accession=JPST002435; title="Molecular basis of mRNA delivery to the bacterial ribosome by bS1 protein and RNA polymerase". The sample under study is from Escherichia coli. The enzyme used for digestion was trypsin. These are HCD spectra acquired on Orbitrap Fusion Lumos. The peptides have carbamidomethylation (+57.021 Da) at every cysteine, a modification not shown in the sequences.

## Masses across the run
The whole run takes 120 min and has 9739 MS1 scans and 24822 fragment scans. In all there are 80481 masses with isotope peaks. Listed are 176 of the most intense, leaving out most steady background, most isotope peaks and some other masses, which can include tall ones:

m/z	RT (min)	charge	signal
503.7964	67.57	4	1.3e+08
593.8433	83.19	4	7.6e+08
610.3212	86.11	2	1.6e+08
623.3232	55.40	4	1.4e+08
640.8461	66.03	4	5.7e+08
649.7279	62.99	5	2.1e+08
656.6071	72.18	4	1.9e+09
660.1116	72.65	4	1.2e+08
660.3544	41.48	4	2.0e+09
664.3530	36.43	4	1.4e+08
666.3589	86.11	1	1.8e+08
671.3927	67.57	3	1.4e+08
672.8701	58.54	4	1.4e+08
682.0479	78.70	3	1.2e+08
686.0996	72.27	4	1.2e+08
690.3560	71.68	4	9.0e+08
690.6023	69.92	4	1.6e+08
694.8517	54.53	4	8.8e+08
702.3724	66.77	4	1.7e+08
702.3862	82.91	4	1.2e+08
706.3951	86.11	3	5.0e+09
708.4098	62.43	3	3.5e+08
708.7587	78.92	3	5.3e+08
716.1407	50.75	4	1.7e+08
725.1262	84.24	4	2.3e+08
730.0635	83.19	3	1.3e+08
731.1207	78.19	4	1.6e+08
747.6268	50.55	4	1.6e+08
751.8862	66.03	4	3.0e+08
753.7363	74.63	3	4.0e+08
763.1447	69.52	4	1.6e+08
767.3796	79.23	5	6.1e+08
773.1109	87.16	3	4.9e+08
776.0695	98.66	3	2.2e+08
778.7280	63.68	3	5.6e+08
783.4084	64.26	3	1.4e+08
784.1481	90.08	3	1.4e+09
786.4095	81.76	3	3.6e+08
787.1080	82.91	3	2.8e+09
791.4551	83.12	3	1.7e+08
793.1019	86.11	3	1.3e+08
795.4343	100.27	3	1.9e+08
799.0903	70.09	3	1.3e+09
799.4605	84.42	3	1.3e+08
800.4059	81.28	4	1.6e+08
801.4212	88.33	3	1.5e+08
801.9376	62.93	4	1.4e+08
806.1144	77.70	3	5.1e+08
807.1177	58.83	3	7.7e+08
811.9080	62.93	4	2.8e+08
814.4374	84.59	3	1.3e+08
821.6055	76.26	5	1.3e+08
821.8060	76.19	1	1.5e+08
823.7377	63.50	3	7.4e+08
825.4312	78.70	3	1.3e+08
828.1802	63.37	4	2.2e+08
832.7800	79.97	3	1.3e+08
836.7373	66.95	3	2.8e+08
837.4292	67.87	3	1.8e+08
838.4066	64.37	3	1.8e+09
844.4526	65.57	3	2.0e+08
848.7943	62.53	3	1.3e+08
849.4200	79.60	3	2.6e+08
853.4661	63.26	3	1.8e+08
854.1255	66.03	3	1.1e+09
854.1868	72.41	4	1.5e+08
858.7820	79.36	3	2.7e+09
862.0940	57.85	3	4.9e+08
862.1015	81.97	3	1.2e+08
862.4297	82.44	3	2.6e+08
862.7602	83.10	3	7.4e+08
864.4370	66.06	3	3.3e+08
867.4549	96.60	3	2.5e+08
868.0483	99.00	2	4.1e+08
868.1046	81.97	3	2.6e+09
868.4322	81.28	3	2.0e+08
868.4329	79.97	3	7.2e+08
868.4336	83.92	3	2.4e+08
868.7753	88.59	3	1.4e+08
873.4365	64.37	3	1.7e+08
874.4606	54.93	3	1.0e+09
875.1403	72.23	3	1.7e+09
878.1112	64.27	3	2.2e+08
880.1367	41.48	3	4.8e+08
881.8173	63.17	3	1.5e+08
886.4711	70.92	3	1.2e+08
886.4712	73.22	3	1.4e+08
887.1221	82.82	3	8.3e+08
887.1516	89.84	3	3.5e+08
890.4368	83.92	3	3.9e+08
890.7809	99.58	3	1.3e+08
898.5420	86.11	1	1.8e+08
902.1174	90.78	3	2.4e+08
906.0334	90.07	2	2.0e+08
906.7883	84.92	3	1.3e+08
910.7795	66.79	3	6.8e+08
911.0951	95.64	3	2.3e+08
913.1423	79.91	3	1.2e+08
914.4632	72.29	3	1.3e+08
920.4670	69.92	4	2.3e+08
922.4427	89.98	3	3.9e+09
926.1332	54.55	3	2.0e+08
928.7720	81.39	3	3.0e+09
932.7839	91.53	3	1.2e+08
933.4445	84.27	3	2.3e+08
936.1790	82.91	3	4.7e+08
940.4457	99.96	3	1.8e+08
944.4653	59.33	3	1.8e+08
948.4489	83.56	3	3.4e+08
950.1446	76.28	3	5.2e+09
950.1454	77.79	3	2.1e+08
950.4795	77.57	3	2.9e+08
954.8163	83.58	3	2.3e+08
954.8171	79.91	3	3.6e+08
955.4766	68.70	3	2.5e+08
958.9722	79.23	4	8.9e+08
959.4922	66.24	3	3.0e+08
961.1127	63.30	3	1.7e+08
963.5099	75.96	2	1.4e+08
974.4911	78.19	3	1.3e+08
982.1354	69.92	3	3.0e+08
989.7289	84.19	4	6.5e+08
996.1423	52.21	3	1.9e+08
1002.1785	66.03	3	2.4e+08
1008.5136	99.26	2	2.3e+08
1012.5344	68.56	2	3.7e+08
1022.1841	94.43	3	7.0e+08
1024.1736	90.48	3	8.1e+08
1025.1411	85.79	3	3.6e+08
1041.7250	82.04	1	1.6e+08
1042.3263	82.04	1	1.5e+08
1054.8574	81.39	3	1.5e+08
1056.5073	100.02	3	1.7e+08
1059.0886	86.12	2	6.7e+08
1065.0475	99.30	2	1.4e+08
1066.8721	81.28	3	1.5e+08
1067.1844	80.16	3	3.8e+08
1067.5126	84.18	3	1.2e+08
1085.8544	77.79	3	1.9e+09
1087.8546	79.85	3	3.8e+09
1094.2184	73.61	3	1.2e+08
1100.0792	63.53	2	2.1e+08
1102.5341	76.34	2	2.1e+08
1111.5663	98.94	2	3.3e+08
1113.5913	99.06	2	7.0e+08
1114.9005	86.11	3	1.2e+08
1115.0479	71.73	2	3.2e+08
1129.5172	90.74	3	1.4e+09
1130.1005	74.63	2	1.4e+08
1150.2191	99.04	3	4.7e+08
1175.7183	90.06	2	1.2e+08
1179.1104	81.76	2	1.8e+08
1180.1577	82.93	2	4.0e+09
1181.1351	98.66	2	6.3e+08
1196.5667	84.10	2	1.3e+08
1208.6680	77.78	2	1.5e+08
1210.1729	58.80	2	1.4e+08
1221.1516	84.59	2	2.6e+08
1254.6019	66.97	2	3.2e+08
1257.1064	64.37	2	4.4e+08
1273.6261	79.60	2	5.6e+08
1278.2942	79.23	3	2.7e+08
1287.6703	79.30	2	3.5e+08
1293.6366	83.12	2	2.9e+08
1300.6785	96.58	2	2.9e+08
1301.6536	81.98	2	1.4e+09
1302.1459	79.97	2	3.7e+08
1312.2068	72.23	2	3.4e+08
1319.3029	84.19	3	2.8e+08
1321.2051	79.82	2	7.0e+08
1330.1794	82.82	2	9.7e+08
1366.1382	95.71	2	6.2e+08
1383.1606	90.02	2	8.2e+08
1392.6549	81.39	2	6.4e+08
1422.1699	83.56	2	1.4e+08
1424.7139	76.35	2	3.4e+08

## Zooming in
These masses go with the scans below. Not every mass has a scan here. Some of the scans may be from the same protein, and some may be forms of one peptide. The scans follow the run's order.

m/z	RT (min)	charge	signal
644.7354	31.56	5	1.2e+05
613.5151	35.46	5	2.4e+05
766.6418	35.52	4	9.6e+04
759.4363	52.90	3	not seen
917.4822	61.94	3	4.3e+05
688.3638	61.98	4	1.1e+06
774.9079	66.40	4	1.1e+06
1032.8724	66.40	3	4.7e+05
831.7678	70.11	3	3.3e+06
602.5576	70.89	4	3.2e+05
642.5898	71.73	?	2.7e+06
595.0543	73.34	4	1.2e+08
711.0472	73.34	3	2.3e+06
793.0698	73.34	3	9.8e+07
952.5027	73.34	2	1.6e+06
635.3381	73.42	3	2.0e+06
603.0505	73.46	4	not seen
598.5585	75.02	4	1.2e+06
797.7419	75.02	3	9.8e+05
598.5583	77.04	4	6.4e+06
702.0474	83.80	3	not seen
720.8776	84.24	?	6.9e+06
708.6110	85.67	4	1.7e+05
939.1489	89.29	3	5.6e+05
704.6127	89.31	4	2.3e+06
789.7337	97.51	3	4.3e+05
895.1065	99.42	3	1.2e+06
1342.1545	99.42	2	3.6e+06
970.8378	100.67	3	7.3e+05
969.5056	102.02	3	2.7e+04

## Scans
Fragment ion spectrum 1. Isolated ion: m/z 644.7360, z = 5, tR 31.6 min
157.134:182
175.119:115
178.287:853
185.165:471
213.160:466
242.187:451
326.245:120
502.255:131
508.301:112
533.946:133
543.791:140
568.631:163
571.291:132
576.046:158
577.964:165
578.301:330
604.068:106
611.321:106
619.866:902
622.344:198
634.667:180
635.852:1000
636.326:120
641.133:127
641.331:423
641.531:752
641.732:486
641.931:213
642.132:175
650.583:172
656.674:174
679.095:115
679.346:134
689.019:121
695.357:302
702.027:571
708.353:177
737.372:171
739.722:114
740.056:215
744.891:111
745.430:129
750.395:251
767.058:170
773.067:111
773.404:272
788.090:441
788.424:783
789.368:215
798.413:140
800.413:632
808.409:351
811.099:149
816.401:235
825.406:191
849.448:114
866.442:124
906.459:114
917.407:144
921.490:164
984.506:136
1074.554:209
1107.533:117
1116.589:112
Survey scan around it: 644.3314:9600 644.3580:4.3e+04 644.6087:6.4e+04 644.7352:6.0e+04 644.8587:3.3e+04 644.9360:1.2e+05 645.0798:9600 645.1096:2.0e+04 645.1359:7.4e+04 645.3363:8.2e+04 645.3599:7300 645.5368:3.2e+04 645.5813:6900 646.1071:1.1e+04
Best match: RGSLTCNLTIHGVQGHVAYPHLADNPVHR
Match probability: 0.99
Peaks accounted for: parent-NH3^5 13C (641.531) | y19+++ (702.027) | parent-NH3^5 13C2 (641.732) | parent-NH3^5 (641.331) | y7 (808.409) | y10++ (578.301) | y12++ (695.357) | y21+++ (773.404) | b7 (789.368) | y20+++ 13C (740.056) | parent-NH3^5 13C3 (641.931) | y5 (622.344) | b18+++ (634.667) | y6 (737.372) | b21+++ (767.058) | b16+++ (577.964) | y8 (921.490) | y22+++ (811.099) | b9++ (502.255) | parent-H2O^5 (641.133) | b16++ (866.442) | b19+++ (689.019) | y1 (175.119) | y20+++ (739.722) | b10 (1116.589) | y4 (508.301) | y13++ (744.891)

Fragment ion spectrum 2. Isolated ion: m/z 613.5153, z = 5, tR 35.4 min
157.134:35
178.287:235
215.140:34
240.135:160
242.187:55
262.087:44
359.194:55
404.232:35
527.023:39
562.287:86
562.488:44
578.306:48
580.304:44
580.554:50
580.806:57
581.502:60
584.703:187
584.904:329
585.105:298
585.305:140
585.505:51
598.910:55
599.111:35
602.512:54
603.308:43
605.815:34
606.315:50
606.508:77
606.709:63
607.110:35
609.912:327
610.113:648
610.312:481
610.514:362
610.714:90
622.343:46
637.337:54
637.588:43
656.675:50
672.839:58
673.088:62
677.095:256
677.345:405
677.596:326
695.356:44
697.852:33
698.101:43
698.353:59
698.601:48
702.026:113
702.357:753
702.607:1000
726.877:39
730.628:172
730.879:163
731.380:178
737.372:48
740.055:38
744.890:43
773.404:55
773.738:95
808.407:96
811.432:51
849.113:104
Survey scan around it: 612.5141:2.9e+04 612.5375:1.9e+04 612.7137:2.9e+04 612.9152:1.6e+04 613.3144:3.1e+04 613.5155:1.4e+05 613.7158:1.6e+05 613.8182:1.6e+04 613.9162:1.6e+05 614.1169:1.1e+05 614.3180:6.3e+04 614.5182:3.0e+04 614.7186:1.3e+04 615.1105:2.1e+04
Compared with scan 1, the neutral mass is about 156.10 Da lighter. Recurring here: that scan's y5, y6, y7, y10++, y12++, y13++, y19+++ and y21+++.
Best match: GSLTCNLTIHGVQGHVAYPHLADNPVHR
Match probability: 0.90
Peaks accounted for: parent-NH3^5 (610.113) | parent-NH3^5 13C (610.312) | parent-NH3^5 13C2 (610.514) | y26^5 13C (584.904) | parent-H2O^5 (609.912) | y26^5 13C2 (585.105) | y26^5 (584.703) | b3-H2O (240.135) | y26^5 13C3 (585.305) | y19+++ (702.026) | y23+++ (849.113) | y7 (808.407) | y21+++ 13C (773.738) | parent-NH3^5 13C3 (610.714) | b4 (359.194) | y21+++ (773.404) | y17+++ (637.337) | y6 (737.372) | y10++ (578.306) | y5 (622.343) | y12++ (695.356) | y13++ (744.890)

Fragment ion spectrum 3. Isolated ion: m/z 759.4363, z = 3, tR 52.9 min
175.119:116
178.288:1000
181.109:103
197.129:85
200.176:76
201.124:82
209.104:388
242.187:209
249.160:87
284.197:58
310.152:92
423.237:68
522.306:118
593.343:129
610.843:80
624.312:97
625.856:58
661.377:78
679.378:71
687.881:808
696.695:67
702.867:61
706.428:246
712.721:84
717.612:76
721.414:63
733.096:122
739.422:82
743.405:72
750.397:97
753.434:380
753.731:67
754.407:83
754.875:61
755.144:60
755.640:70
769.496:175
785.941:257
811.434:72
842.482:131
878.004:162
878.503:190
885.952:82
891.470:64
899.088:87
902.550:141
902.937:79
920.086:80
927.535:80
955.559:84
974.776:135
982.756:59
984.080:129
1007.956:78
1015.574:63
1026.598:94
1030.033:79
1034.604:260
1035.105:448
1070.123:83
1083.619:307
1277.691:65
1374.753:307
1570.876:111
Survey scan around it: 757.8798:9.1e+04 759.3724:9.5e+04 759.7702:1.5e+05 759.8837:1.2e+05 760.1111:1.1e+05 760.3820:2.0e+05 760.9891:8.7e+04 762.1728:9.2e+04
Best match: HATLVALPVPGHGAGEPIGILTR
Match probability: 0.99
Peaks accounted for: y14++ (687.881) | y21++ 13C (1035.105) | b2 (209.104) | parent-H2O+++ (753.434) | y11 (1083.619) | y14 (1374.753) | y21++ (1034.604) | y16++ (785.941) | b7 (706.428) | y18++ 13C (878.503) | y7 (769.496) | y18++ (878.004) | b9 (902.550) | y17++ (842.482) | b6 (593.343) | y20++ (984.080) | b5 (522.306) | y1 (175.119) | y16 (1570.876) | a2 (181.109) | y10 (1026.598) | b3 (310.152) | PV internal (197.129) | y9 (955.559) | b16++ (754.407) | y22++ (1070.123) | y19++ (927.535) | y12++ (610.843) | b14++ (661.377) | b4 (423.237) | y13 (1277.691) | LVA internal (284.197) | b13++ (625.856)

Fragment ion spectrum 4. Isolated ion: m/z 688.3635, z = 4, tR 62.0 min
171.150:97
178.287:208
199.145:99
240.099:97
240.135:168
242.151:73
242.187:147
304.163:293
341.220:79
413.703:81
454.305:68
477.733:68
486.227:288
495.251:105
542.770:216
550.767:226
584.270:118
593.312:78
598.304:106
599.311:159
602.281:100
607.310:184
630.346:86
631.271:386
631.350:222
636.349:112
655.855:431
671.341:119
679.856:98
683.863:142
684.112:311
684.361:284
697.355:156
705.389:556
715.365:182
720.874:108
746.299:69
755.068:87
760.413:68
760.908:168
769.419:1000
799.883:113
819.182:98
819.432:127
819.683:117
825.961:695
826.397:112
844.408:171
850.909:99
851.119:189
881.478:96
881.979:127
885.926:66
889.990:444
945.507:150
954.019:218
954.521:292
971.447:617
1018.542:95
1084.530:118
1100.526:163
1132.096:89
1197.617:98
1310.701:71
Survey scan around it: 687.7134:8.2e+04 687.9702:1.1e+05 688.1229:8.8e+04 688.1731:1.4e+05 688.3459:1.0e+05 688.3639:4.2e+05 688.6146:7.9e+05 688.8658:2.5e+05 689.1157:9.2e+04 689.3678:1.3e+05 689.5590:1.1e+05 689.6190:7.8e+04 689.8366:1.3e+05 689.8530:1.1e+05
Best match: EKSEQLEQQLQVLLLPKDPDDER
Match probability: 0.99
Peaks accounted for: y13++ (769.419) | y14++ (825.961) | y8 (971.447) | y12++ (705.389) | y15++ (889.990) | y11++ (655.855) | y5 (631.271) | parent-NH3++++ (684.112) | y2 (304.163) | y16++ 13C (954.521) | y8++ (486.227) | parent-NH3++++ 13C (684.361) | b9++ (550.767) | y16++ (954.019) | y9++ (542.770) | b10++ (607.310) | b6 (715.365) | b7 (844.408) | b2-H2O (240.135) | y13-NH3++ (760.908) | b9 (1100.526) | y10++ (599.311) | b6-H2O (697.355) | y16-NH3++ (945.507) | parent-H2O++++ (683.863) | b15-NH3++ (881.979) | b11++ (671.341) | b5-H2O (584.270) | y9 (1084.530) | y16+++ (636.349) | b7-H2O (826.397) | b12++ (720.874) | b10-H2O++ (598.304) | b5 (602.281) | y10 (1197.617) | y17++ (1018.542) | b7-H2O++ (413.703) | LQV internal (341.220) | QL internal (242.151) | y11 (1310.701) | y6 (746.299) | LQVL internal (454.305) | b8-H2O++ (477.733) | y13-H2O++ (760.413)

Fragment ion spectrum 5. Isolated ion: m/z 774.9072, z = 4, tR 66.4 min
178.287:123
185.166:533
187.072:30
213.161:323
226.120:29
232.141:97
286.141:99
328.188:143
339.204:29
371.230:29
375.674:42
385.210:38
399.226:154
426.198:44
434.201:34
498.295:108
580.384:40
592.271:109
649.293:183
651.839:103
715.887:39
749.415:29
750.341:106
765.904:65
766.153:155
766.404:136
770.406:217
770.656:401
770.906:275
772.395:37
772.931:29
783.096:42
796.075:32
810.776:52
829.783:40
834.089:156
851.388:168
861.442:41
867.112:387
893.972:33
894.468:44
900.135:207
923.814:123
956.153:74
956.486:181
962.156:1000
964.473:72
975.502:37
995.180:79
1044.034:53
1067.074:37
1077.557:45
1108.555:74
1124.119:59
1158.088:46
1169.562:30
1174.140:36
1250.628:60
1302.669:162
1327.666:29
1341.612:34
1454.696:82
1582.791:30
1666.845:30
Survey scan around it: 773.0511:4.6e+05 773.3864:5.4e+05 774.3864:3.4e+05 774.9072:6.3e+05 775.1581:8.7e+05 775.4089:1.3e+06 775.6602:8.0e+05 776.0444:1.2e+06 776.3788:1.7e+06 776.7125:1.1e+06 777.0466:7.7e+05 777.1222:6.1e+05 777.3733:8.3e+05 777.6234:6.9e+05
Best match: LVDAVVNAVEHYNEIKPQLLTTGGTSDGR
Match probability: 0.99
Peaks accounted for: y27+++ (962.156) | a2 (185.166) | parent-NH3++++ (770.656) | y24+++ (867.112) | b2 (213.161) | parent-NH3++++ 13C (770.906) | parent-H2O++++ (770.406) | y25+++ (900.135) | y7 (649.293) | y9 (851.388) | y13 (1302.669) | y23+++ (834.089) | b4 (399.226) | b3 (328.188) | y26+++ (923.814) | y6 (592.271) | b5 (498.295) | y8 (750.341) | y13++ (651.839) | VDA internal (286.141) | y2 (232.141) | y28+++ (995.180) | y20++ (1108.555) | y10 (964.473) | y23++ (1250.628) | y19++ (1044.034) | y21++ (1158.088) | y11 (1077.557) | y9++ (426.198) | y17++ 13C (894.468) | b21+++ (783.096) | y8++ (375.674) | y14++ (715.887) | VDAV internal (385.210) | b19++ (1067.074) | y18++ (975.502) | y21+++ (772.395) | b21++ (1174.140) | y4 (434.201) | y17++ (893.972) | y22+++ (796.075) | DA internal (187.072) | b15 (1666.845) | PQL internal (339.204) | b20+++ (749.415) | PQ internal (226.120) | a4 (371.230)

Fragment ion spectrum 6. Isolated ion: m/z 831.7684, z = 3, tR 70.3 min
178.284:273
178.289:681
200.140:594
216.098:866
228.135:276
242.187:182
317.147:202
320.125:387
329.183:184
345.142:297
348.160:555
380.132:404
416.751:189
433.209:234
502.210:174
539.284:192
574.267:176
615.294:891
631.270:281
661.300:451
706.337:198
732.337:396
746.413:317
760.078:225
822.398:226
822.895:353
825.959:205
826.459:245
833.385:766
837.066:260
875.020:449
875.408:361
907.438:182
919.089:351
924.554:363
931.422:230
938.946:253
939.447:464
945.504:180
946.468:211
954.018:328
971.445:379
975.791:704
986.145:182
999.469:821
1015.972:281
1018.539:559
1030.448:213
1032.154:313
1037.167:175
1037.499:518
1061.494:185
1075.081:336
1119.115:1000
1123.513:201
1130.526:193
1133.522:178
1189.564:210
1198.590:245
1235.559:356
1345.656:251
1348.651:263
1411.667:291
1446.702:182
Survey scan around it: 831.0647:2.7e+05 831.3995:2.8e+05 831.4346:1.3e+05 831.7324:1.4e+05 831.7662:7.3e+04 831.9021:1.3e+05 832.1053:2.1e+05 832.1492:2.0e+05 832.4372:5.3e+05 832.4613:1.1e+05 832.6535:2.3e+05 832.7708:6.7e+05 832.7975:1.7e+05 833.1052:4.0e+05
Compared with scan 4, the neutral mass is about 257.14 Da lighter. Shared peaks include scan 4's y5, y8, y14++, y16++ and y17++. Moved by the same mass: scan 4's b5 to 345.142 (b3 here).
Best match: SEQLEQQLQVLLLPKDPDDER
Match probability: 0.90
Peaks accounted for: y17++ (1018.539) | b8-NH3 (939.447) | y8 (971.445) | y18++ (1075.081) | y16++ (954.018) | b3 (345.142) | y5 (631.270) | y14++ 13C (826.459) | y14++ (825.959) | a3 (317.147) | y16-NH3++ (945.504)

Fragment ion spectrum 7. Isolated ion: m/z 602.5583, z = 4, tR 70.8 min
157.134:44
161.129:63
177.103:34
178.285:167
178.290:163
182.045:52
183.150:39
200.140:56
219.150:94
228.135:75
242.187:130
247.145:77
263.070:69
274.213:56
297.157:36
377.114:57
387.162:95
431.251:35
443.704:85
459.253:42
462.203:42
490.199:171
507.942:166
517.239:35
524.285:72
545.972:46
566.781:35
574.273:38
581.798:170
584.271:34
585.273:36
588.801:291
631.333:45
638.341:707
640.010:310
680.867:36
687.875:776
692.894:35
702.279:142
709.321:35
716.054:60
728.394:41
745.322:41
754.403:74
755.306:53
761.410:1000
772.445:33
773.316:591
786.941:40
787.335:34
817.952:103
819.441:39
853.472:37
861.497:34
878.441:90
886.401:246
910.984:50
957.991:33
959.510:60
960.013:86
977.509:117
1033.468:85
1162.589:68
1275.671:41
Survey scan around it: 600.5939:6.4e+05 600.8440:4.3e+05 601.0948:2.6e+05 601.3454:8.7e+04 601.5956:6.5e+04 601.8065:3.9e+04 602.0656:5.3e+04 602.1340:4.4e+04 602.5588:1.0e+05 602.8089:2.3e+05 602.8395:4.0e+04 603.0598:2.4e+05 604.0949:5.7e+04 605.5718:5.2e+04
Best match: unassigned

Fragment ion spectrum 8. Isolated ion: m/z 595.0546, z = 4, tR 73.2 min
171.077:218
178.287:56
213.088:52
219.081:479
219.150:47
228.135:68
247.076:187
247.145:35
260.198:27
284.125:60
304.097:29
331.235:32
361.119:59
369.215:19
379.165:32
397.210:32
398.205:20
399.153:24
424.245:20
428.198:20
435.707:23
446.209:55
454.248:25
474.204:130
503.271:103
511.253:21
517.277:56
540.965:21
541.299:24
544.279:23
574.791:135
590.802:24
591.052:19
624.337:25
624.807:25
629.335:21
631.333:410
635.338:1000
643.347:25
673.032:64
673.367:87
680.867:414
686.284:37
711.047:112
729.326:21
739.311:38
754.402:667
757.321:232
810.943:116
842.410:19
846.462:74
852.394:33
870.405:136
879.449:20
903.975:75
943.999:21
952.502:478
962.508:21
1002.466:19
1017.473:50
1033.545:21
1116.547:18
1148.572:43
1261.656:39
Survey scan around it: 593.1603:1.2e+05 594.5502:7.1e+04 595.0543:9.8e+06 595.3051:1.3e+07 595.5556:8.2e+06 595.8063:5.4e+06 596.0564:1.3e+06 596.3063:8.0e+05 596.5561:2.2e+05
Best match: DMGGLPDALFVIDADHEHIAIK
Match probability: 0.99
Peaks accounted for: y17+++ (635.338) | y13++ (754.402) | a2 (219.081) | y17++ (952.502) | y12++ (680.867) | y11++ (631.333) | b8 (757.321) | b2 (247.076) | b9 (870.405) | y10++ (574.791) | b5 (474.204) | y14++ (810.943) | y20+++ (711.047) | y13+++ (503.271) | y18+++ 13C (673.367) | y16++ (903.975) | y15++ (846.462) | GGL internal (228.135) | y18+++ (673.032) | PDA internal (284.125) | b4 (361.119) | y9++ (517.277) | a5 (446.209) | PD internal (213.088) | b10 (1017.473) | FV-CO internal (219.150) | y10 (1148.572) | y11 (1261.656) | b8-H2O (739.311) | b7 (686.284) | FV internal (247.145) | b9-H2O (852.394) | y3 (331.235) | LPDA internal (397.210) | b3 (304.097) | y2 (260.198) | y12+++ (454.248) | PDALFV internal (643.347) | y14+++ 13C (541.299) | parent-NH3++++ (590.802) | PDALF internal (544.279) | a8 (729.326) | y14+++ (540.965) | y9 (1033.545) | y8 (962.508) | y7++ (424.245) | parent-NH3++++ 13C (591.052) | a9 (842.410) | b11 (1116.547)

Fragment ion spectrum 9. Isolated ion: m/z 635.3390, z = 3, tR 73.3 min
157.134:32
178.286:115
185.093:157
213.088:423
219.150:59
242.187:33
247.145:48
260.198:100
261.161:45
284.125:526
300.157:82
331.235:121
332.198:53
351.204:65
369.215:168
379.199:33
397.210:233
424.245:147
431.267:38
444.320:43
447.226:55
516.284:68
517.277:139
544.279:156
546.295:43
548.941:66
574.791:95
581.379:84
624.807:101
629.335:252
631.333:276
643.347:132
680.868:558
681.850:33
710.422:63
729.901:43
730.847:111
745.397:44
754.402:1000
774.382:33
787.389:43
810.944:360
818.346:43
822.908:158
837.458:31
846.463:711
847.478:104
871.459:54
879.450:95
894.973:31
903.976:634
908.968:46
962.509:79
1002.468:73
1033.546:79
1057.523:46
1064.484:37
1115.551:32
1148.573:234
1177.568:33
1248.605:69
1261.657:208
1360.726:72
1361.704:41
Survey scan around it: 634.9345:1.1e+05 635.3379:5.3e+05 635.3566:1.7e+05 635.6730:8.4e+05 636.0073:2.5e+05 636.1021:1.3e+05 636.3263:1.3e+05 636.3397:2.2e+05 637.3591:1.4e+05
Against scan 8, this peptide measures about 473.19 Da lighter. Shared peaks include that scan's y10++, y11, y11++, y12++, y13++, y14++, y15++ and y16++. Moved by the same mass: scan 8's b7 to 213.088 (b2 here), b8 to 284.125 (b3 here), b9 to 397.210 (b4 here), b10 to 544.279 (b5 here), b11 to 643.347 (b6 here).
Best match: PDALFVIDADHEHIAIK
Match probability: 0.99
Peaks accounted for: y13++ (754.402) | y15++ (846.463) | y16++ (903.976) | y12++ (680.868) | b3 (284.125) | b2 (213.088) | y14++ (810.944) | y11++ (631.333) | parent-H2O+++ (629.335) | y10 (1148.573) | b4 (397.210) | y11 (1261.657) | a4 (369.215) | b15++ (822.908) | a2 (185.093) | b5 (544.279) | y7++ (424.245) | y9++ (517.277) | b6 (643.347) | y3 (331.235) | b13++ (730.847) | y7 (847.478) | y2 (260.198) | y10++ (574.791) | b16++ (879.450) | y5 (581.379) | DAL internal (300.157) | y8 (962.509) | y9 (1033.546) | y12 (1360.726) | a5 (516.284) | y6 (710.422) | FV-CO internal (219.150) | DALF internal (447.226) | b8 (871.459) | ALF internal (332.198) | FV internal (247.145) | b10 (1057.523) | LF internal (261.161) | y13-H2O++ (745.397) | y4 (444.320) | b14++ (787.389) | ALFV internal (431.267) | b4-H2O (379.199) | y2-H2O (242.187) | y16-H2O++ (894.973) | y15-H2O++ (837.458)

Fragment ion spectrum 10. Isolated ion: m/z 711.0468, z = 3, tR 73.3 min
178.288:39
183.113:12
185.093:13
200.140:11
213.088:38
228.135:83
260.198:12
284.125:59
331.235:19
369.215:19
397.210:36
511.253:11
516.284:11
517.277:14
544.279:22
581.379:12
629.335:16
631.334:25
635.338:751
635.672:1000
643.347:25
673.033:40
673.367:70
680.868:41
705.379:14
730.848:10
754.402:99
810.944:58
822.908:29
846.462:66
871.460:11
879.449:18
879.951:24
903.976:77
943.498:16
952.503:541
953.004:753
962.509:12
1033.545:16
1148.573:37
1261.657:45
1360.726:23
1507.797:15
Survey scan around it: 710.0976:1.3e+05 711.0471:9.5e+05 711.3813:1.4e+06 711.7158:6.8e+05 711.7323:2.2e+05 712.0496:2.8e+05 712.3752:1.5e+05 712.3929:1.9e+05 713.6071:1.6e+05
Relative to scan 9, this peptide measures about 227.12 Da heavier. Recurring here: that scan's y11, y11++, y12, y12++, y13++, y14++, y15++ and y16++. Moved by the same mass: that scan's b3 to 511.253 (b6 here).
Best match: GGLPDALFVIDADHEHIAIK
Match probability: 0.99
Peaks accounted for: y17+++ 13C (635.672) | y17++ 13C (953.004) | y17+++ (635.338) | y17++ (952.503) | y13++ (754.402) | b3 (228.135) | y16++ (903.976) | y18+++ 13C (673.367) | y15++ (846.462) | PDA internal (284.125) | y14++ (810.944) | y11 (1261.657) | y12++ (680.868) | y18+++ (673.033) | y10 (1148.573) | LPDA internal (397.210) | y11++ (631.334) | PDALFV internal (643.347) | y12 (1360.726) | PDALF internal (544.279) | y3 (331.235) | y9 (1033.545) | y17-H2O++ (943.498) | y13 (1507.797) | y9++ (517.277) | y8 (962.509) | y2 (260.198) | y5 (581.379) | a3 (200.140) | b6 (511.253)

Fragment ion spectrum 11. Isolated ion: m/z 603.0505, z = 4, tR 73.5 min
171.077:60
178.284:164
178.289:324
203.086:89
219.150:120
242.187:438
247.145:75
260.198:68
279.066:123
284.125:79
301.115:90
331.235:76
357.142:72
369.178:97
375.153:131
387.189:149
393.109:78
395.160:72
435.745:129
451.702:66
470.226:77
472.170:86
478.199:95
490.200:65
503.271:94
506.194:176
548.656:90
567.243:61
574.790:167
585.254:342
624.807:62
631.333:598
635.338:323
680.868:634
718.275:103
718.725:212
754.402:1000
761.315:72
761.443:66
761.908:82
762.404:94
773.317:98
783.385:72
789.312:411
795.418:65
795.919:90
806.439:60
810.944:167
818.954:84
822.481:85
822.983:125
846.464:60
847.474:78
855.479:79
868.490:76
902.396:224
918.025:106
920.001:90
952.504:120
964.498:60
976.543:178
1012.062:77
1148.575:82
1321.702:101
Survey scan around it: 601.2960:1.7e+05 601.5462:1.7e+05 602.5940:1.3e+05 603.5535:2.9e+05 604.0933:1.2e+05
Against scan 8, the neutral mass is about 31.98 Da heavier. Shared peaks include that scan's y11++, y12++, y13++, y13+++, y14++, y15++, y17++ and y17+++. Moved by the same mass: scan 8's b2 to 279.066, b4 to 393.109, b5 to 506.194, b7 to 718.275, b8 to 789.312.
Best match: DM(+31.99)GGLPDALFVIDADHEHIAIK
Match probability: 0.85
Other contenders: other (0.15)
Peaks accounted for: y13++ (754.402) | y12++ (680.868) | y11++ (631.333) | y2-H2O (242.187) | b8 (789.312) | y17+++ (635.338) | b9 (902.396) | b5 (506.194) | y10++ (574.790) | y14++ (810.944) | b2 (279.066) | FV-CO internal (219.150) | y17++ (952.504) | b7 (718.275) | a5 (478.199) | y13+++ (503.271) | y10 (1148.575) | PDA internal (284.125) | b4 (393.109) | y7 (847.474) | y3 (331.235) | FV internal (247.145) | a8 (761.315) | y2 (260.198) | y15++ (846.464)

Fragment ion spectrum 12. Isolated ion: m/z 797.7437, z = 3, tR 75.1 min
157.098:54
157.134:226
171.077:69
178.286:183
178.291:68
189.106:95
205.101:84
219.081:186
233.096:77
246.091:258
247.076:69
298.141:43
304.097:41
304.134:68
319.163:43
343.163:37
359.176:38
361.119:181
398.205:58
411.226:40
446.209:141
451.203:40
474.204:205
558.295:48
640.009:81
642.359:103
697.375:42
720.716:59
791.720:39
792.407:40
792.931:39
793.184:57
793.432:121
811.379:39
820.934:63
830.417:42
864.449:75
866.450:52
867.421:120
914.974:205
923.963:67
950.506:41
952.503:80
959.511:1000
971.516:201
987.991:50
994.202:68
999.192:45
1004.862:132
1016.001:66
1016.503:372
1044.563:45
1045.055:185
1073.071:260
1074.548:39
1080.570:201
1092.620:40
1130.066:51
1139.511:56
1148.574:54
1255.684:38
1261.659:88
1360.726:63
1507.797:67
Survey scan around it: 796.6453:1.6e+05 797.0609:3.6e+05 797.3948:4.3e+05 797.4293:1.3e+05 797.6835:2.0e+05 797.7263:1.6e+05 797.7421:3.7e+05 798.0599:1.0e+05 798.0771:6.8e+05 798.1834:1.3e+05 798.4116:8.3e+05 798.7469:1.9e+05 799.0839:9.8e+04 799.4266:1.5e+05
Best match: no peptide assigned

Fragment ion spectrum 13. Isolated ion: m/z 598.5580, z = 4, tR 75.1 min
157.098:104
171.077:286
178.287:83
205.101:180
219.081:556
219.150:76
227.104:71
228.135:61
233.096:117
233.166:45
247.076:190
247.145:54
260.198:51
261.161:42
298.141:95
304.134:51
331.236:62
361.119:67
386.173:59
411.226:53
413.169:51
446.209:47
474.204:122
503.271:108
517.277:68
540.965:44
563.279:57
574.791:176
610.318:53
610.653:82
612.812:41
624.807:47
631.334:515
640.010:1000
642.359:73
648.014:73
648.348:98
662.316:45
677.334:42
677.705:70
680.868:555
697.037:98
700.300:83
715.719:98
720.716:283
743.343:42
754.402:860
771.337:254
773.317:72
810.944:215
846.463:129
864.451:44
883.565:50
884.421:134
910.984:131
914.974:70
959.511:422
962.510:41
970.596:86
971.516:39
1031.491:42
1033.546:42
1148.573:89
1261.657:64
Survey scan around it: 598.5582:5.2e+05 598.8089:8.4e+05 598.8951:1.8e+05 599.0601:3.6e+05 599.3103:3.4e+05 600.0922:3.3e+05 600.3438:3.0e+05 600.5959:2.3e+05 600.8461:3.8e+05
Best match: none found

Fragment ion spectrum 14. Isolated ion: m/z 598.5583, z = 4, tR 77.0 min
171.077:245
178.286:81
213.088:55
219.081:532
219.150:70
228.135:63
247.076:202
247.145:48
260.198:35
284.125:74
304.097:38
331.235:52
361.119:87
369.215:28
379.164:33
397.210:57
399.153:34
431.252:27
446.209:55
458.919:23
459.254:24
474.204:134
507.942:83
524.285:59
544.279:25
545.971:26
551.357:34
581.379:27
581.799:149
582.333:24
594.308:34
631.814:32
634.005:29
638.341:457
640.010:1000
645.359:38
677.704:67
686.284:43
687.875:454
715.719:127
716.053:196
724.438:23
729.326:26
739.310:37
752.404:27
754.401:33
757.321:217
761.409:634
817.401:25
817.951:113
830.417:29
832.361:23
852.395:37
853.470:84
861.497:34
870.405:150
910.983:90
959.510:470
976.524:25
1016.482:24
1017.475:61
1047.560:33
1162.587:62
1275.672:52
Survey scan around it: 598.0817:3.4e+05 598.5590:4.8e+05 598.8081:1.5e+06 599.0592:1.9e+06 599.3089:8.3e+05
Relative to scan 8, the neutral mass is about 14.01 Da heavier. The peaks in common include scan 8's b4, b5, b7, b8, b9, b10, y2 and y3. Moved by the same mass, divided by the ion's charge: scan 8's y7++ to 431.252, y8 to 976.524, y9 to 1047.560, y9++ to 524.285, y10 to 1162.587.
Best match: DMGGLPDALFVIDADHE(+14.02)HIAIK
Match probability: 0.90
Peaks accounted for: y17+++ (640.010) | y13++ (761.409) | a2 (219.081) | y17++ (959.510) | y11++ (638.341) | y12++ (687.875) | b8 (757.321) | b2 (247.076) | y20+++ 13C (716.053) | b9 (870.405) | y10++ (581.799) | b5 (474.204) | y20+++ (715.719) | y14++ (817.951) | y16++ (910.983) | b4 (361.119) | y15++ (853.470) | y13+++ (507.942) | PDA internal (284.125) | FV-CO internal (219.150) | y18+++ (677.704) | GGL internal (228.135) | y10 (1162.587) | b10 (1017.475) | y9++ (524.285) | LPDA internal (397.210) | a5 (446.209) | PD internal (213.088) | y11 (1275.672) | y3 (331.235) | FV internal (247.145) | b7 (686.284) | b3 (304.097) | b9-H2O (852.395) | b8-H2O (739.310) | y2 (260.198) | y7 (861.497) | parent-NH3++++ (594.308) | y9 (1047.560) | y5 (581.379) | y7++ (431.252) | y13-H2O++ (752.404) | a8 (729.326) | PDALF internal (544.279) | y8 (976.524) | y12+++ 13C (459.254) | y12+++ (458.919) | y6 (724.438)

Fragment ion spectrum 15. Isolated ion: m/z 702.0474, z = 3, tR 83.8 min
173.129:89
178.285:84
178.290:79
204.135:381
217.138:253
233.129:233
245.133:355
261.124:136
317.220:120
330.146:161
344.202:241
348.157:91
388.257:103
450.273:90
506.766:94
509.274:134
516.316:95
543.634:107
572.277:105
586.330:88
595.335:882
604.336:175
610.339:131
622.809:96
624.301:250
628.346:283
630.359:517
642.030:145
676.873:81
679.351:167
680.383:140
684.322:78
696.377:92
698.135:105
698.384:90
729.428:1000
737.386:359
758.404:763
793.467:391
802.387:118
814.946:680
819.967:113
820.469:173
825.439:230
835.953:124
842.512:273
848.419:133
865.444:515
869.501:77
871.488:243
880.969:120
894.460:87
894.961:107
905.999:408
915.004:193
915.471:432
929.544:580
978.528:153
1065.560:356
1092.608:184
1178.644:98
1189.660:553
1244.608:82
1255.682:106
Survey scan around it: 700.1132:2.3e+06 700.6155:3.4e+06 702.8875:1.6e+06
Best match: KEWQELTM(+15.99)SLLPRDITK
Match probability: 0.85
Other contenders: other (0.15)
Peaks accounted for: y6 (729.428) | y10++ (595.335) | y13-NH3++ (758.404) | y10 (1189.660) | b7 (915.471) | y7 (842.512) | b11-H2O++ (679.351) | M(+15.99)SL-H2O internal (330.146) | b4 (572.277) | b10-H2O++ (622.809) | parent-NH3+++ (696.377) | M(+15.99)SL internal (348.157) | y10-H2O++ (586.330) | b10-H2O (1244.608)
Apparently also in the isolation window: DFGKRPQVLDVPYLLSIQLDSFQK/4 at m/z 702.38, with y4 (509.274) | y5 (624.301) | y6 (737.386) | y7 (865.444) | y8 (978.528) | y9 (1065.560) | y10 (1178.644) | b11 (1255.682)

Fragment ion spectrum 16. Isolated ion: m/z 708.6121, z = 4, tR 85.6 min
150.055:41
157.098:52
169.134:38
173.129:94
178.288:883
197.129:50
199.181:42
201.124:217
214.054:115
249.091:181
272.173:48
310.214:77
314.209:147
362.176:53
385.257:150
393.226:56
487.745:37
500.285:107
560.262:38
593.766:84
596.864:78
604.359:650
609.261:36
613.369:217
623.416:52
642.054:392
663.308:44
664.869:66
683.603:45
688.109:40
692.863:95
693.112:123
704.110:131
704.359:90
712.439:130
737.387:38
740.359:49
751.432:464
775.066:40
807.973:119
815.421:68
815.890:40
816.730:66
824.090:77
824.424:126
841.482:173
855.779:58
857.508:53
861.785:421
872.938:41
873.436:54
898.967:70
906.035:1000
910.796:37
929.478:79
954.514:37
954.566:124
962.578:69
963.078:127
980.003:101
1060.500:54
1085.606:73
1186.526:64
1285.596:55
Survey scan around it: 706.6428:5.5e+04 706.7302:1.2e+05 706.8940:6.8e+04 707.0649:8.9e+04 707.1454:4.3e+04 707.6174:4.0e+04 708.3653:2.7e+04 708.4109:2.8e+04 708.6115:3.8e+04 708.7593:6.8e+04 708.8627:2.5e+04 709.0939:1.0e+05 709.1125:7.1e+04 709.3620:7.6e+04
Best match: TM(+15.99)LFNIHTLDWDDKMLEVLDIPR
Match probability: 0.99
Peaks accounted for: y21+++ (861.785) | y5 (613.369) | b2 (249.091) | y7 (841.482) | y3 (385.257) | parent-H2O++++ (704.110) | y6 (712.439) | y20+++ 13C (824.424) | y8 (954.566) | y4 (500.285) | y16++ (980.003) | parent-NH3++++ (704.359) | y15++ (929.478) | y20+++ (824.090) | y9 (1085.606) | y13++ (815.421) | y11++ (664.869) | b7 (873.436) | b17++ (1060.500) | b3 (362.176) | b18+++ (740.359) | y2 (272.173) | y14++ (872.938) | y19+++ (775.066) | b8++ (487.745) | y22+++ (910.796)

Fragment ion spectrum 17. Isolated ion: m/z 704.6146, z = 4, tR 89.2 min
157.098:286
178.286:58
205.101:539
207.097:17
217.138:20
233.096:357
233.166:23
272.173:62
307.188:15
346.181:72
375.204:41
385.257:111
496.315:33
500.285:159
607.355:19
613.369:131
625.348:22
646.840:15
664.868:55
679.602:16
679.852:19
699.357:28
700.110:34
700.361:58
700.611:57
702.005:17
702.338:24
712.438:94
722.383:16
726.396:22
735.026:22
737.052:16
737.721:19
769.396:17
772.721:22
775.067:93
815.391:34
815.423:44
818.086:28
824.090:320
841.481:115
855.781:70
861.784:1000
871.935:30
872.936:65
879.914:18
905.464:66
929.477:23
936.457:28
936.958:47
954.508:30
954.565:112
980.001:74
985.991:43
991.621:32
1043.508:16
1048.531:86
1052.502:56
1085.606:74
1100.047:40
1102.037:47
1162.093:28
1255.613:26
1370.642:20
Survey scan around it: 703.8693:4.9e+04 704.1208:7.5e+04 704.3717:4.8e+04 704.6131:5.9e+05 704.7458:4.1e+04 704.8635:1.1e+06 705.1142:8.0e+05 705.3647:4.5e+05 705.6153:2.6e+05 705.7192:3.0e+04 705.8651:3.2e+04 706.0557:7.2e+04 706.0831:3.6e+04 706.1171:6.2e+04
Relative to scan 16, the neutral mass is about 15.99 Da lighter. Recurring here: scan 16's y11++, y13++, y14++, y15++, y16++, y19+++, y20+++ and y21+++. Shifted by that mass, divided by the ion's charge: that scan's b2 to 233.096, b3 to 346.181, b17++ to 1052.502, b18+++ to 735.026, y22+++ to 905.464.
Best match: TMLFNIHTLDWDDKMLEVLDIPR
Match probability: 0.99
Peaks accounted for: y21+++ (861.784) | a2 (205.101) | b2 (233.096) | y20+++ (824.090) | y4 (500.285) | y5 (613.369) | y7 (841.481) | y8 (954.565) | y3 (385.257) | y6 (712.438) | y19+++ (775.067) | y17++ (1048.531) | y16++ (980.001) | y9 (1085.606) | b3 (346.181) | y22+++ (905.464) | y14++ (872.936) | y2 (272.173) | parent-NH3++++ (700.361) | parent-NH3++++ 13C (700.611) | b17++ (1052.502) | y11++ (664.868) | b18++ (1102.037) | y13++ (815.423) | LFN internal (375.204) | parent-H2O++++ (700.110) | y19++ (1162.093) | y17+++ (699.357) | b17+++ 13C (702.338) | y15++ (929.477) | b18+++ (735.026) | b19+++ (772.721) | y10++ (607.355) | b17+++ (702.005) | y12++ (722.383) | y18+++ (737.052) | y5++ (307.188)

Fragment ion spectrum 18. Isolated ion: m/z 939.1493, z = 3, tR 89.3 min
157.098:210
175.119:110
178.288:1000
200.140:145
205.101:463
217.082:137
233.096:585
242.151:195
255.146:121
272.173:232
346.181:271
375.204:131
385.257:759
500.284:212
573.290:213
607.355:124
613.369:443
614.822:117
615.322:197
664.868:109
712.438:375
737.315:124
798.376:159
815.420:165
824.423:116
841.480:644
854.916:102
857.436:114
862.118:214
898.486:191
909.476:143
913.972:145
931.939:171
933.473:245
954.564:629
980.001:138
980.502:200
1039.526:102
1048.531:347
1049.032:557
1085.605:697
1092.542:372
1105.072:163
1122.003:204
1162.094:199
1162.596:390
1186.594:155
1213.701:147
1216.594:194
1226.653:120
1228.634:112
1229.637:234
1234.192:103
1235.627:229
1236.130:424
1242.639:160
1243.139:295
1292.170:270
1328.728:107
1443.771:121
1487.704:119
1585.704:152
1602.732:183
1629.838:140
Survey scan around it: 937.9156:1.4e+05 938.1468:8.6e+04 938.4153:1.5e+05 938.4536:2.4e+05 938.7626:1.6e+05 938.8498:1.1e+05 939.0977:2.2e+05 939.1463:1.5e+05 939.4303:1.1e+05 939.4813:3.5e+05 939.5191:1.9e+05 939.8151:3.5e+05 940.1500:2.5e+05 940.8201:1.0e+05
The same neutral mass as scan 17, at another charge and at about the same time. The peaks in common include that scan's y8, y9, y10++, y11++, y13++, y16++, y17++ and y19++.
Best match: TMLFNIHTLDWDDKMLEVLDIPR
Match probability: 0.99
Peaks accounted for: y3 (385.257) | y9 (1085.605) | y7 (841.480) | y8 (954.564) | b2 (233.096) | y17++ 13C (1049.032) | a2 (205.101) | y5 (613.369) | y20++ 13C (1236.130) | y19++ 13C (1162.596) | y6 (712.438) | y17++ (1048.531) | b3 (346.181) | y21++ (1292.170) | parent-NH3+++ (933.473) | y2 (272.173) | y20++ (1235.627) | y4 (500.284) | y16++ 13C (980.502) | y19++ (1162.094) | b13 (1602.732) | y13++ (815.420) | y18++ (1105.072) | b10 (1186.594) | b13-NH3 (1585.704) | y10 (1213.701) | y13 (1629.838) | y16++ (980.001) | LFN internal (375.204) | y10++ (607.355) | y2-NH3 (255.146) | b12 (1487.704) | b7 (857.436) | y1 (175.119) | y11++ (664.868) | y11 (1328.728) | y17-H2O++ (1039.526)

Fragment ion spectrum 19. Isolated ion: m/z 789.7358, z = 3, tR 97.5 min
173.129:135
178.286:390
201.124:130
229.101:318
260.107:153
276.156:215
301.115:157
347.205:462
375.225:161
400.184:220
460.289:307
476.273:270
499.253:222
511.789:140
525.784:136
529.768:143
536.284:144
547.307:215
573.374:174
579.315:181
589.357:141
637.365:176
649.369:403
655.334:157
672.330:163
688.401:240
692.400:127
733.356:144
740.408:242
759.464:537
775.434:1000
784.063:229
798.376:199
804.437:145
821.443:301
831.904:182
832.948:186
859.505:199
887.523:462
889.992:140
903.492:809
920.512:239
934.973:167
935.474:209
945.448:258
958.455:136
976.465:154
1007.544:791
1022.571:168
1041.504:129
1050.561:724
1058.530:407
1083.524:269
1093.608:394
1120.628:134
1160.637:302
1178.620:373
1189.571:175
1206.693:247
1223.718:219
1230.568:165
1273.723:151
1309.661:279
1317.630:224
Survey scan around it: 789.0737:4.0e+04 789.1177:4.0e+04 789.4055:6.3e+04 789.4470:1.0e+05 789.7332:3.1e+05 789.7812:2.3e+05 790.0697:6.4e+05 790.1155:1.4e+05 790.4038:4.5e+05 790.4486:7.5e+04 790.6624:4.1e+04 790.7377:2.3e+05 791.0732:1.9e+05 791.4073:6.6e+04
Best match: VDGGAVANNFLMQFQSDILGTR(+14.02)
Match probability: 0.85
Other contenders: other (0.15)
Peaks accounted for: y7 (775.434) | y8 (903.492) | y9 (1050.561) | y3 (347.205) | b11 (1058.530) | y10 (1178.620) | y4 (460.289) | y11 (1309.661) | b10 (945.448) | y6 (688.401) | parent-NH3+++ (784.063) | b13 (1317.630) | b6 (499.253) | b5 (400.184) | y16++ 13C (935.474) | b9 (798.376) | b12 (1189.571) | y5 (573.374) | y16++ (934.973) | DGGA internal (301.115) | y11++ (655.334) | MQ internal (260.107) | y9++ (525.784) | b11-NH3 (1041.504)

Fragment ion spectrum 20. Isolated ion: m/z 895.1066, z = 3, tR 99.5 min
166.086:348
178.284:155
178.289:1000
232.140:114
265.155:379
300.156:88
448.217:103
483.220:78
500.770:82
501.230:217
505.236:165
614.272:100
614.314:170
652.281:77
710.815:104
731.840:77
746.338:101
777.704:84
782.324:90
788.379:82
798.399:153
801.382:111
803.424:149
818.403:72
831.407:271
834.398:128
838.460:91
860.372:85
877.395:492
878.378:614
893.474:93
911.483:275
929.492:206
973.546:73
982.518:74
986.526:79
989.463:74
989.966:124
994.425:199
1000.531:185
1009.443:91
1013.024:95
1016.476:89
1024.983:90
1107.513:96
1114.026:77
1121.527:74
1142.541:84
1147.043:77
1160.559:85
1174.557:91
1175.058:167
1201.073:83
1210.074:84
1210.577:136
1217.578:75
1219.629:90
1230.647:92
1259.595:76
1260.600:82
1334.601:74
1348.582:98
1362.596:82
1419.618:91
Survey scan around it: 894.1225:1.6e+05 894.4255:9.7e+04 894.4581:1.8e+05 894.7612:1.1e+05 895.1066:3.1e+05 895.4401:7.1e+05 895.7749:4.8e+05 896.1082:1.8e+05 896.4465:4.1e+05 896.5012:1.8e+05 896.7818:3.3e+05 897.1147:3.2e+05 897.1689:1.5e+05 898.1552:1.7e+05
Best match: SENGLLTTIACGPTGEVNYALEGAVF
Match probability: 0.90
Peaks accounted for: y2 (265.155) | y1 (166.086) | b9-H2O (911.483) | b5 (501.230) | b9 (929.492) | b10 (1000.531) | b6 (614.314) | b8-H2O (798.399) | VNYA internal (448.217) | LEG internal (300.156) | b11 (1160.559) | b11-H2O (1142.541) | b5-H2O (483.220) | b12 (1217.578) | b10-H2O (982.518)

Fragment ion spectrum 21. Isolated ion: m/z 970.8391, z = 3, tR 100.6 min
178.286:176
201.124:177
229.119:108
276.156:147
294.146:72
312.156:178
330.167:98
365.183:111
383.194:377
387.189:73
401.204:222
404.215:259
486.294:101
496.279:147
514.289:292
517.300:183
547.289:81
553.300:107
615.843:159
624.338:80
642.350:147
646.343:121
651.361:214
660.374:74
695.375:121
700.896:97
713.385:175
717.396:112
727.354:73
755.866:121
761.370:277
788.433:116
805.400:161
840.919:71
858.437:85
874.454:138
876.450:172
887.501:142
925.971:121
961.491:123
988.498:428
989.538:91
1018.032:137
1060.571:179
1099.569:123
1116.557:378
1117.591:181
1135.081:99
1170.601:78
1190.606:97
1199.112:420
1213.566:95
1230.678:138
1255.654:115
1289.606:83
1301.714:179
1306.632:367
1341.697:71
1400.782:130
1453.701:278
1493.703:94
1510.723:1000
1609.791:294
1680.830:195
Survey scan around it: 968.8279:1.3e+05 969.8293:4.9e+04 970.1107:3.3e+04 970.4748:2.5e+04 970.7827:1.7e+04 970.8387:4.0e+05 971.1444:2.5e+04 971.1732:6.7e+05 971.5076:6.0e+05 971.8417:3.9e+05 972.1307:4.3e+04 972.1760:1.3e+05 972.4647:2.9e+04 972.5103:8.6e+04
Best match: EVTALGAAYLAGLAVGFW(+3.99)QNLDELQEK
Match probability: 0.90
Peaks accounted for: y12 (1510.723) | y8 (988.498) | y22++ (1199.112) | y9 (1116.557) | b4-H2O (383.194) | y10 (1306.632) | y13 (1609.791) | b5 (514.289) | y11 (1453.701) | y6 (761.370) | y3 (404.215) | b4 (401.204) | y14 (1680.830) | y4 (517.300) | b12 (1117.591) | b14 (1301.714) | b11 (1060.571) | b3-H2O (312.156) | a2 (201.124) | b8 (713.385) | b9 (876.450) | y13++ (805.400) | y2 (276.156) | b7 (642.350) | b5-H2O (496.279) | y7 (874.454) | b13 (1230.678) | y18++ (1018.032) | b15 (1400.782) | y19++ (1099.569) | y17++ (961.491) | y5 (646.343) | y12++ (755.866) | b8-H2O (695.375) | y16++ (925.971) | y23++ (1255.654) | b2 (229.119) | b6-H2O (553.300) | a5 (486.294) | y20++ (1135.081) | b3 (330.167) | y22-NH3++ (1190.606) | y12-NH3 (1493.703) | b10 (989.538) | b9-H2O (858.437) | y10-NH3 (1289.606) | b7-H2O (624.338) | y21++ (1170.601) | y11++ (727.354) | y3-NH3 (387.189) | y25++ (1341.697) | y14++ (840.919)

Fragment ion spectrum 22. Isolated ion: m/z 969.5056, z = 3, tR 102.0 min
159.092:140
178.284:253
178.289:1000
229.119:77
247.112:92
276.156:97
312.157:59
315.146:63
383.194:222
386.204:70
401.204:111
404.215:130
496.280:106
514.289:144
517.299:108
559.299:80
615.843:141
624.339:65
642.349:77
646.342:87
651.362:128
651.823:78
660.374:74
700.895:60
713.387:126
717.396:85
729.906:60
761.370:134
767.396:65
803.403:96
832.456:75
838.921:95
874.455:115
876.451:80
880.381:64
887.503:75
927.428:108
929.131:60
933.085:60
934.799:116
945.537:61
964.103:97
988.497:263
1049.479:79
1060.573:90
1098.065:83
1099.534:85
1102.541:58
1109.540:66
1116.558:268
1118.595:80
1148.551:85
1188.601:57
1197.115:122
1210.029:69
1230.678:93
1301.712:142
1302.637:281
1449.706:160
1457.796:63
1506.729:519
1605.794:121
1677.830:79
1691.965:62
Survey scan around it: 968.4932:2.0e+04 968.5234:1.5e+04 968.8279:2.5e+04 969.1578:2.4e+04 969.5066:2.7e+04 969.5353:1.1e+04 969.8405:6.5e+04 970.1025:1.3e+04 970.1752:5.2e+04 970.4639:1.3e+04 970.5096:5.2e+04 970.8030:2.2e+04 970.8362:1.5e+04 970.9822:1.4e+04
Against scan 21, the neutral mass is about 4.00 Da lighter. Recurring here: scan 21's y2, y3, y4, y5, y6, y7, y8 and y9. Moved by the same mass, divided by the ion's charge: scan 21's y10 to 1302.637, y11 to 1449.706, y12 to 1506.729, y13 to 1605.794, y13++ to 803.403.
Best match: EVTALGAAYLAGLAVGFWQNLDELQEK
Match probability: 0.99
Peaks accounted for: y12 (1506.729) | y10 (1302.637) | y9 (1116.558) | y8 (988.497) | b4-H2O (383.194) | y11 (1449.706) | b5 (514.289) | b14 (1301.712) | W immonium (159.092) | y6 (761.370) | y3 (404.215) | b8 (713.387) | y22++ (1197.115) | y13 (1605.794) | y7 (874.455) | b4 (401.204) | y4 (517.299) | b5-H2O (496.280) | y2 (276.156) | y13++ (803.403) | y14++ (838.921) | b13 (1230.678) | b11 (1060.573) | y5 (646.342) | y9-NH3 (1099.534) | b9 (876.451) | y10++ (651.823) | b2 (229.119) | b7 (642.349) | y3-H2O (386.204) | b7-H2O (624.339) | WQ internal (315.146) | b16 (1457.796) | b3-H2O (312.157) | y22-NH3++ (1188.601)

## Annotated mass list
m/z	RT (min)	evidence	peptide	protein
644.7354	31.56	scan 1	RGSLTCNLTIHGVQGHVAYPHLADNPVHR	dapE
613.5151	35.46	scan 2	GSLTCNLTIHGVQGHVAYPHLADNPVHR	dapE
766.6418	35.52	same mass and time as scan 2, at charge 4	GSLTCNLTIHGVQGHVAYPHLADNPVHR	dapE
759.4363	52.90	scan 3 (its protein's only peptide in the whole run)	HATLVALPVPGHGAGEPIGILTR	ydcI (rests on one peptide)
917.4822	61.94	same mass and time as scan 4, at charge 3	EKSEQLEQQLQVLLLPKDPDDER	prfA
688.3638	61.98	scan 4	EKSEQLEQQLQVLLLPKDPDDER	prfA
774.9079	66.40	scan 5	LVDAVVNAVEHYNEIKPQLLTTGGTSDGR	dapE
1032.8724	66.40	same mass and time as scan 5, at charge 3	LVDAVVNAVEHYNEIKPQLLTTGGTSDGR	dapE
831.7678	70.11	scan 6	SEQLEQQLQVLLLPKDPDDER	prfA
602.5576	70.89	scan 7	no label	-
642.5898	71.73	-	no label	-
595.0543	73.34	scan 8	DMGGLPDALFVIDADHEHIAIK	rpsB
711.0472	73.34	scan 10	GGLPDALFVIDADHEHIAIK	rpsB
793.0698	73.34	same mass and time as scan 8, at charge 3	DMGGLPDALFVIDADHEHIAIK	rpsB
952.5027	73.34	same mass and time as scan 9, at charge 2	PDALFVIDADHEHIAIK	rpsB
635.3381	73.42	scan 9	PDALFVIDADHEHIAIK	rpsB
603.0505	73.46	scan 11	DM(+31.99)GGLPDALFVIDADHEHIAIK	rpsB
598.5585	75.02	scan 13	no label	-
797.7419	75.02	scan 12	no label	-
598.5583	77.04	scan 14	DMGGLPDALFVIDADHE(+14.02)HIAIK	rpsB
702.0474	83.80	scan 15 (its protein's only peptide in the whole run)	KEWQELTM(+15.99)SLLPRDITK	yhgE (rests on one peptide)
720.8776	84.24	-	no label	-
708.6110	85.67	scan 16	TM(+15.99)LFNIHTLDWDDKMLEVLDIPR	glpK
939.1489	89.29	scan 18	TMLFNIHTLDWDDKMLEVLDIPR	glpK
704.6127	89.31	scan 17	TMLFNIHTLDWDDKMLEVLDIPR	glpK
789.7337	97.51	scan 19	VDGGAVANNFLMQFQSDILGTR(+14.02)	glpK
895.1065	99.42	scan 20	SENGLLTTIACGPTGEVNYALEGAVF	glpK
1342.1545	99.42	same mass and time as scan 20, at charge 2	SENGLLTTIACGPTGEVNYALEGAVF	glpK
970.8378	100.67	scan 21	EVTALGAAYLAGLAVGFW(+3.99)QNLDELQEK	glpK
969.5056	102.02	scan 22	EVTALGAAYLAGLAVGFWQNLDELQEK	glpK

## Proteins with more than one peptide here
- Scans 1, 2 and 5: 3 peptides of Succinyl-diaminopimelate desuccinylase (dapE, Q8XBE0). These scans cover residues 178-206 and 300-328 of its 375 residues.
- Scans 4 and 6: 2 peptides of Peptide chain release factor 1 (prfA, P0A7I2). These scans cover residues 87-109 of its 360 residues.
- Scans 8, 9, 10, 11 and 14: 3 peptides of Small ribosomal subunit protein uS2 (rpsB, P0A7V2). These scans cover residues 153-174 of its 241 residues.
- Scans 16, 17, 18, 19, 20, 21 and 22: 4 peptides of Glycerol kinase (glpK, P0A6F4). These scans cover residues 190-212, 283-308, 409-430 and 438-464 of its 502 residues.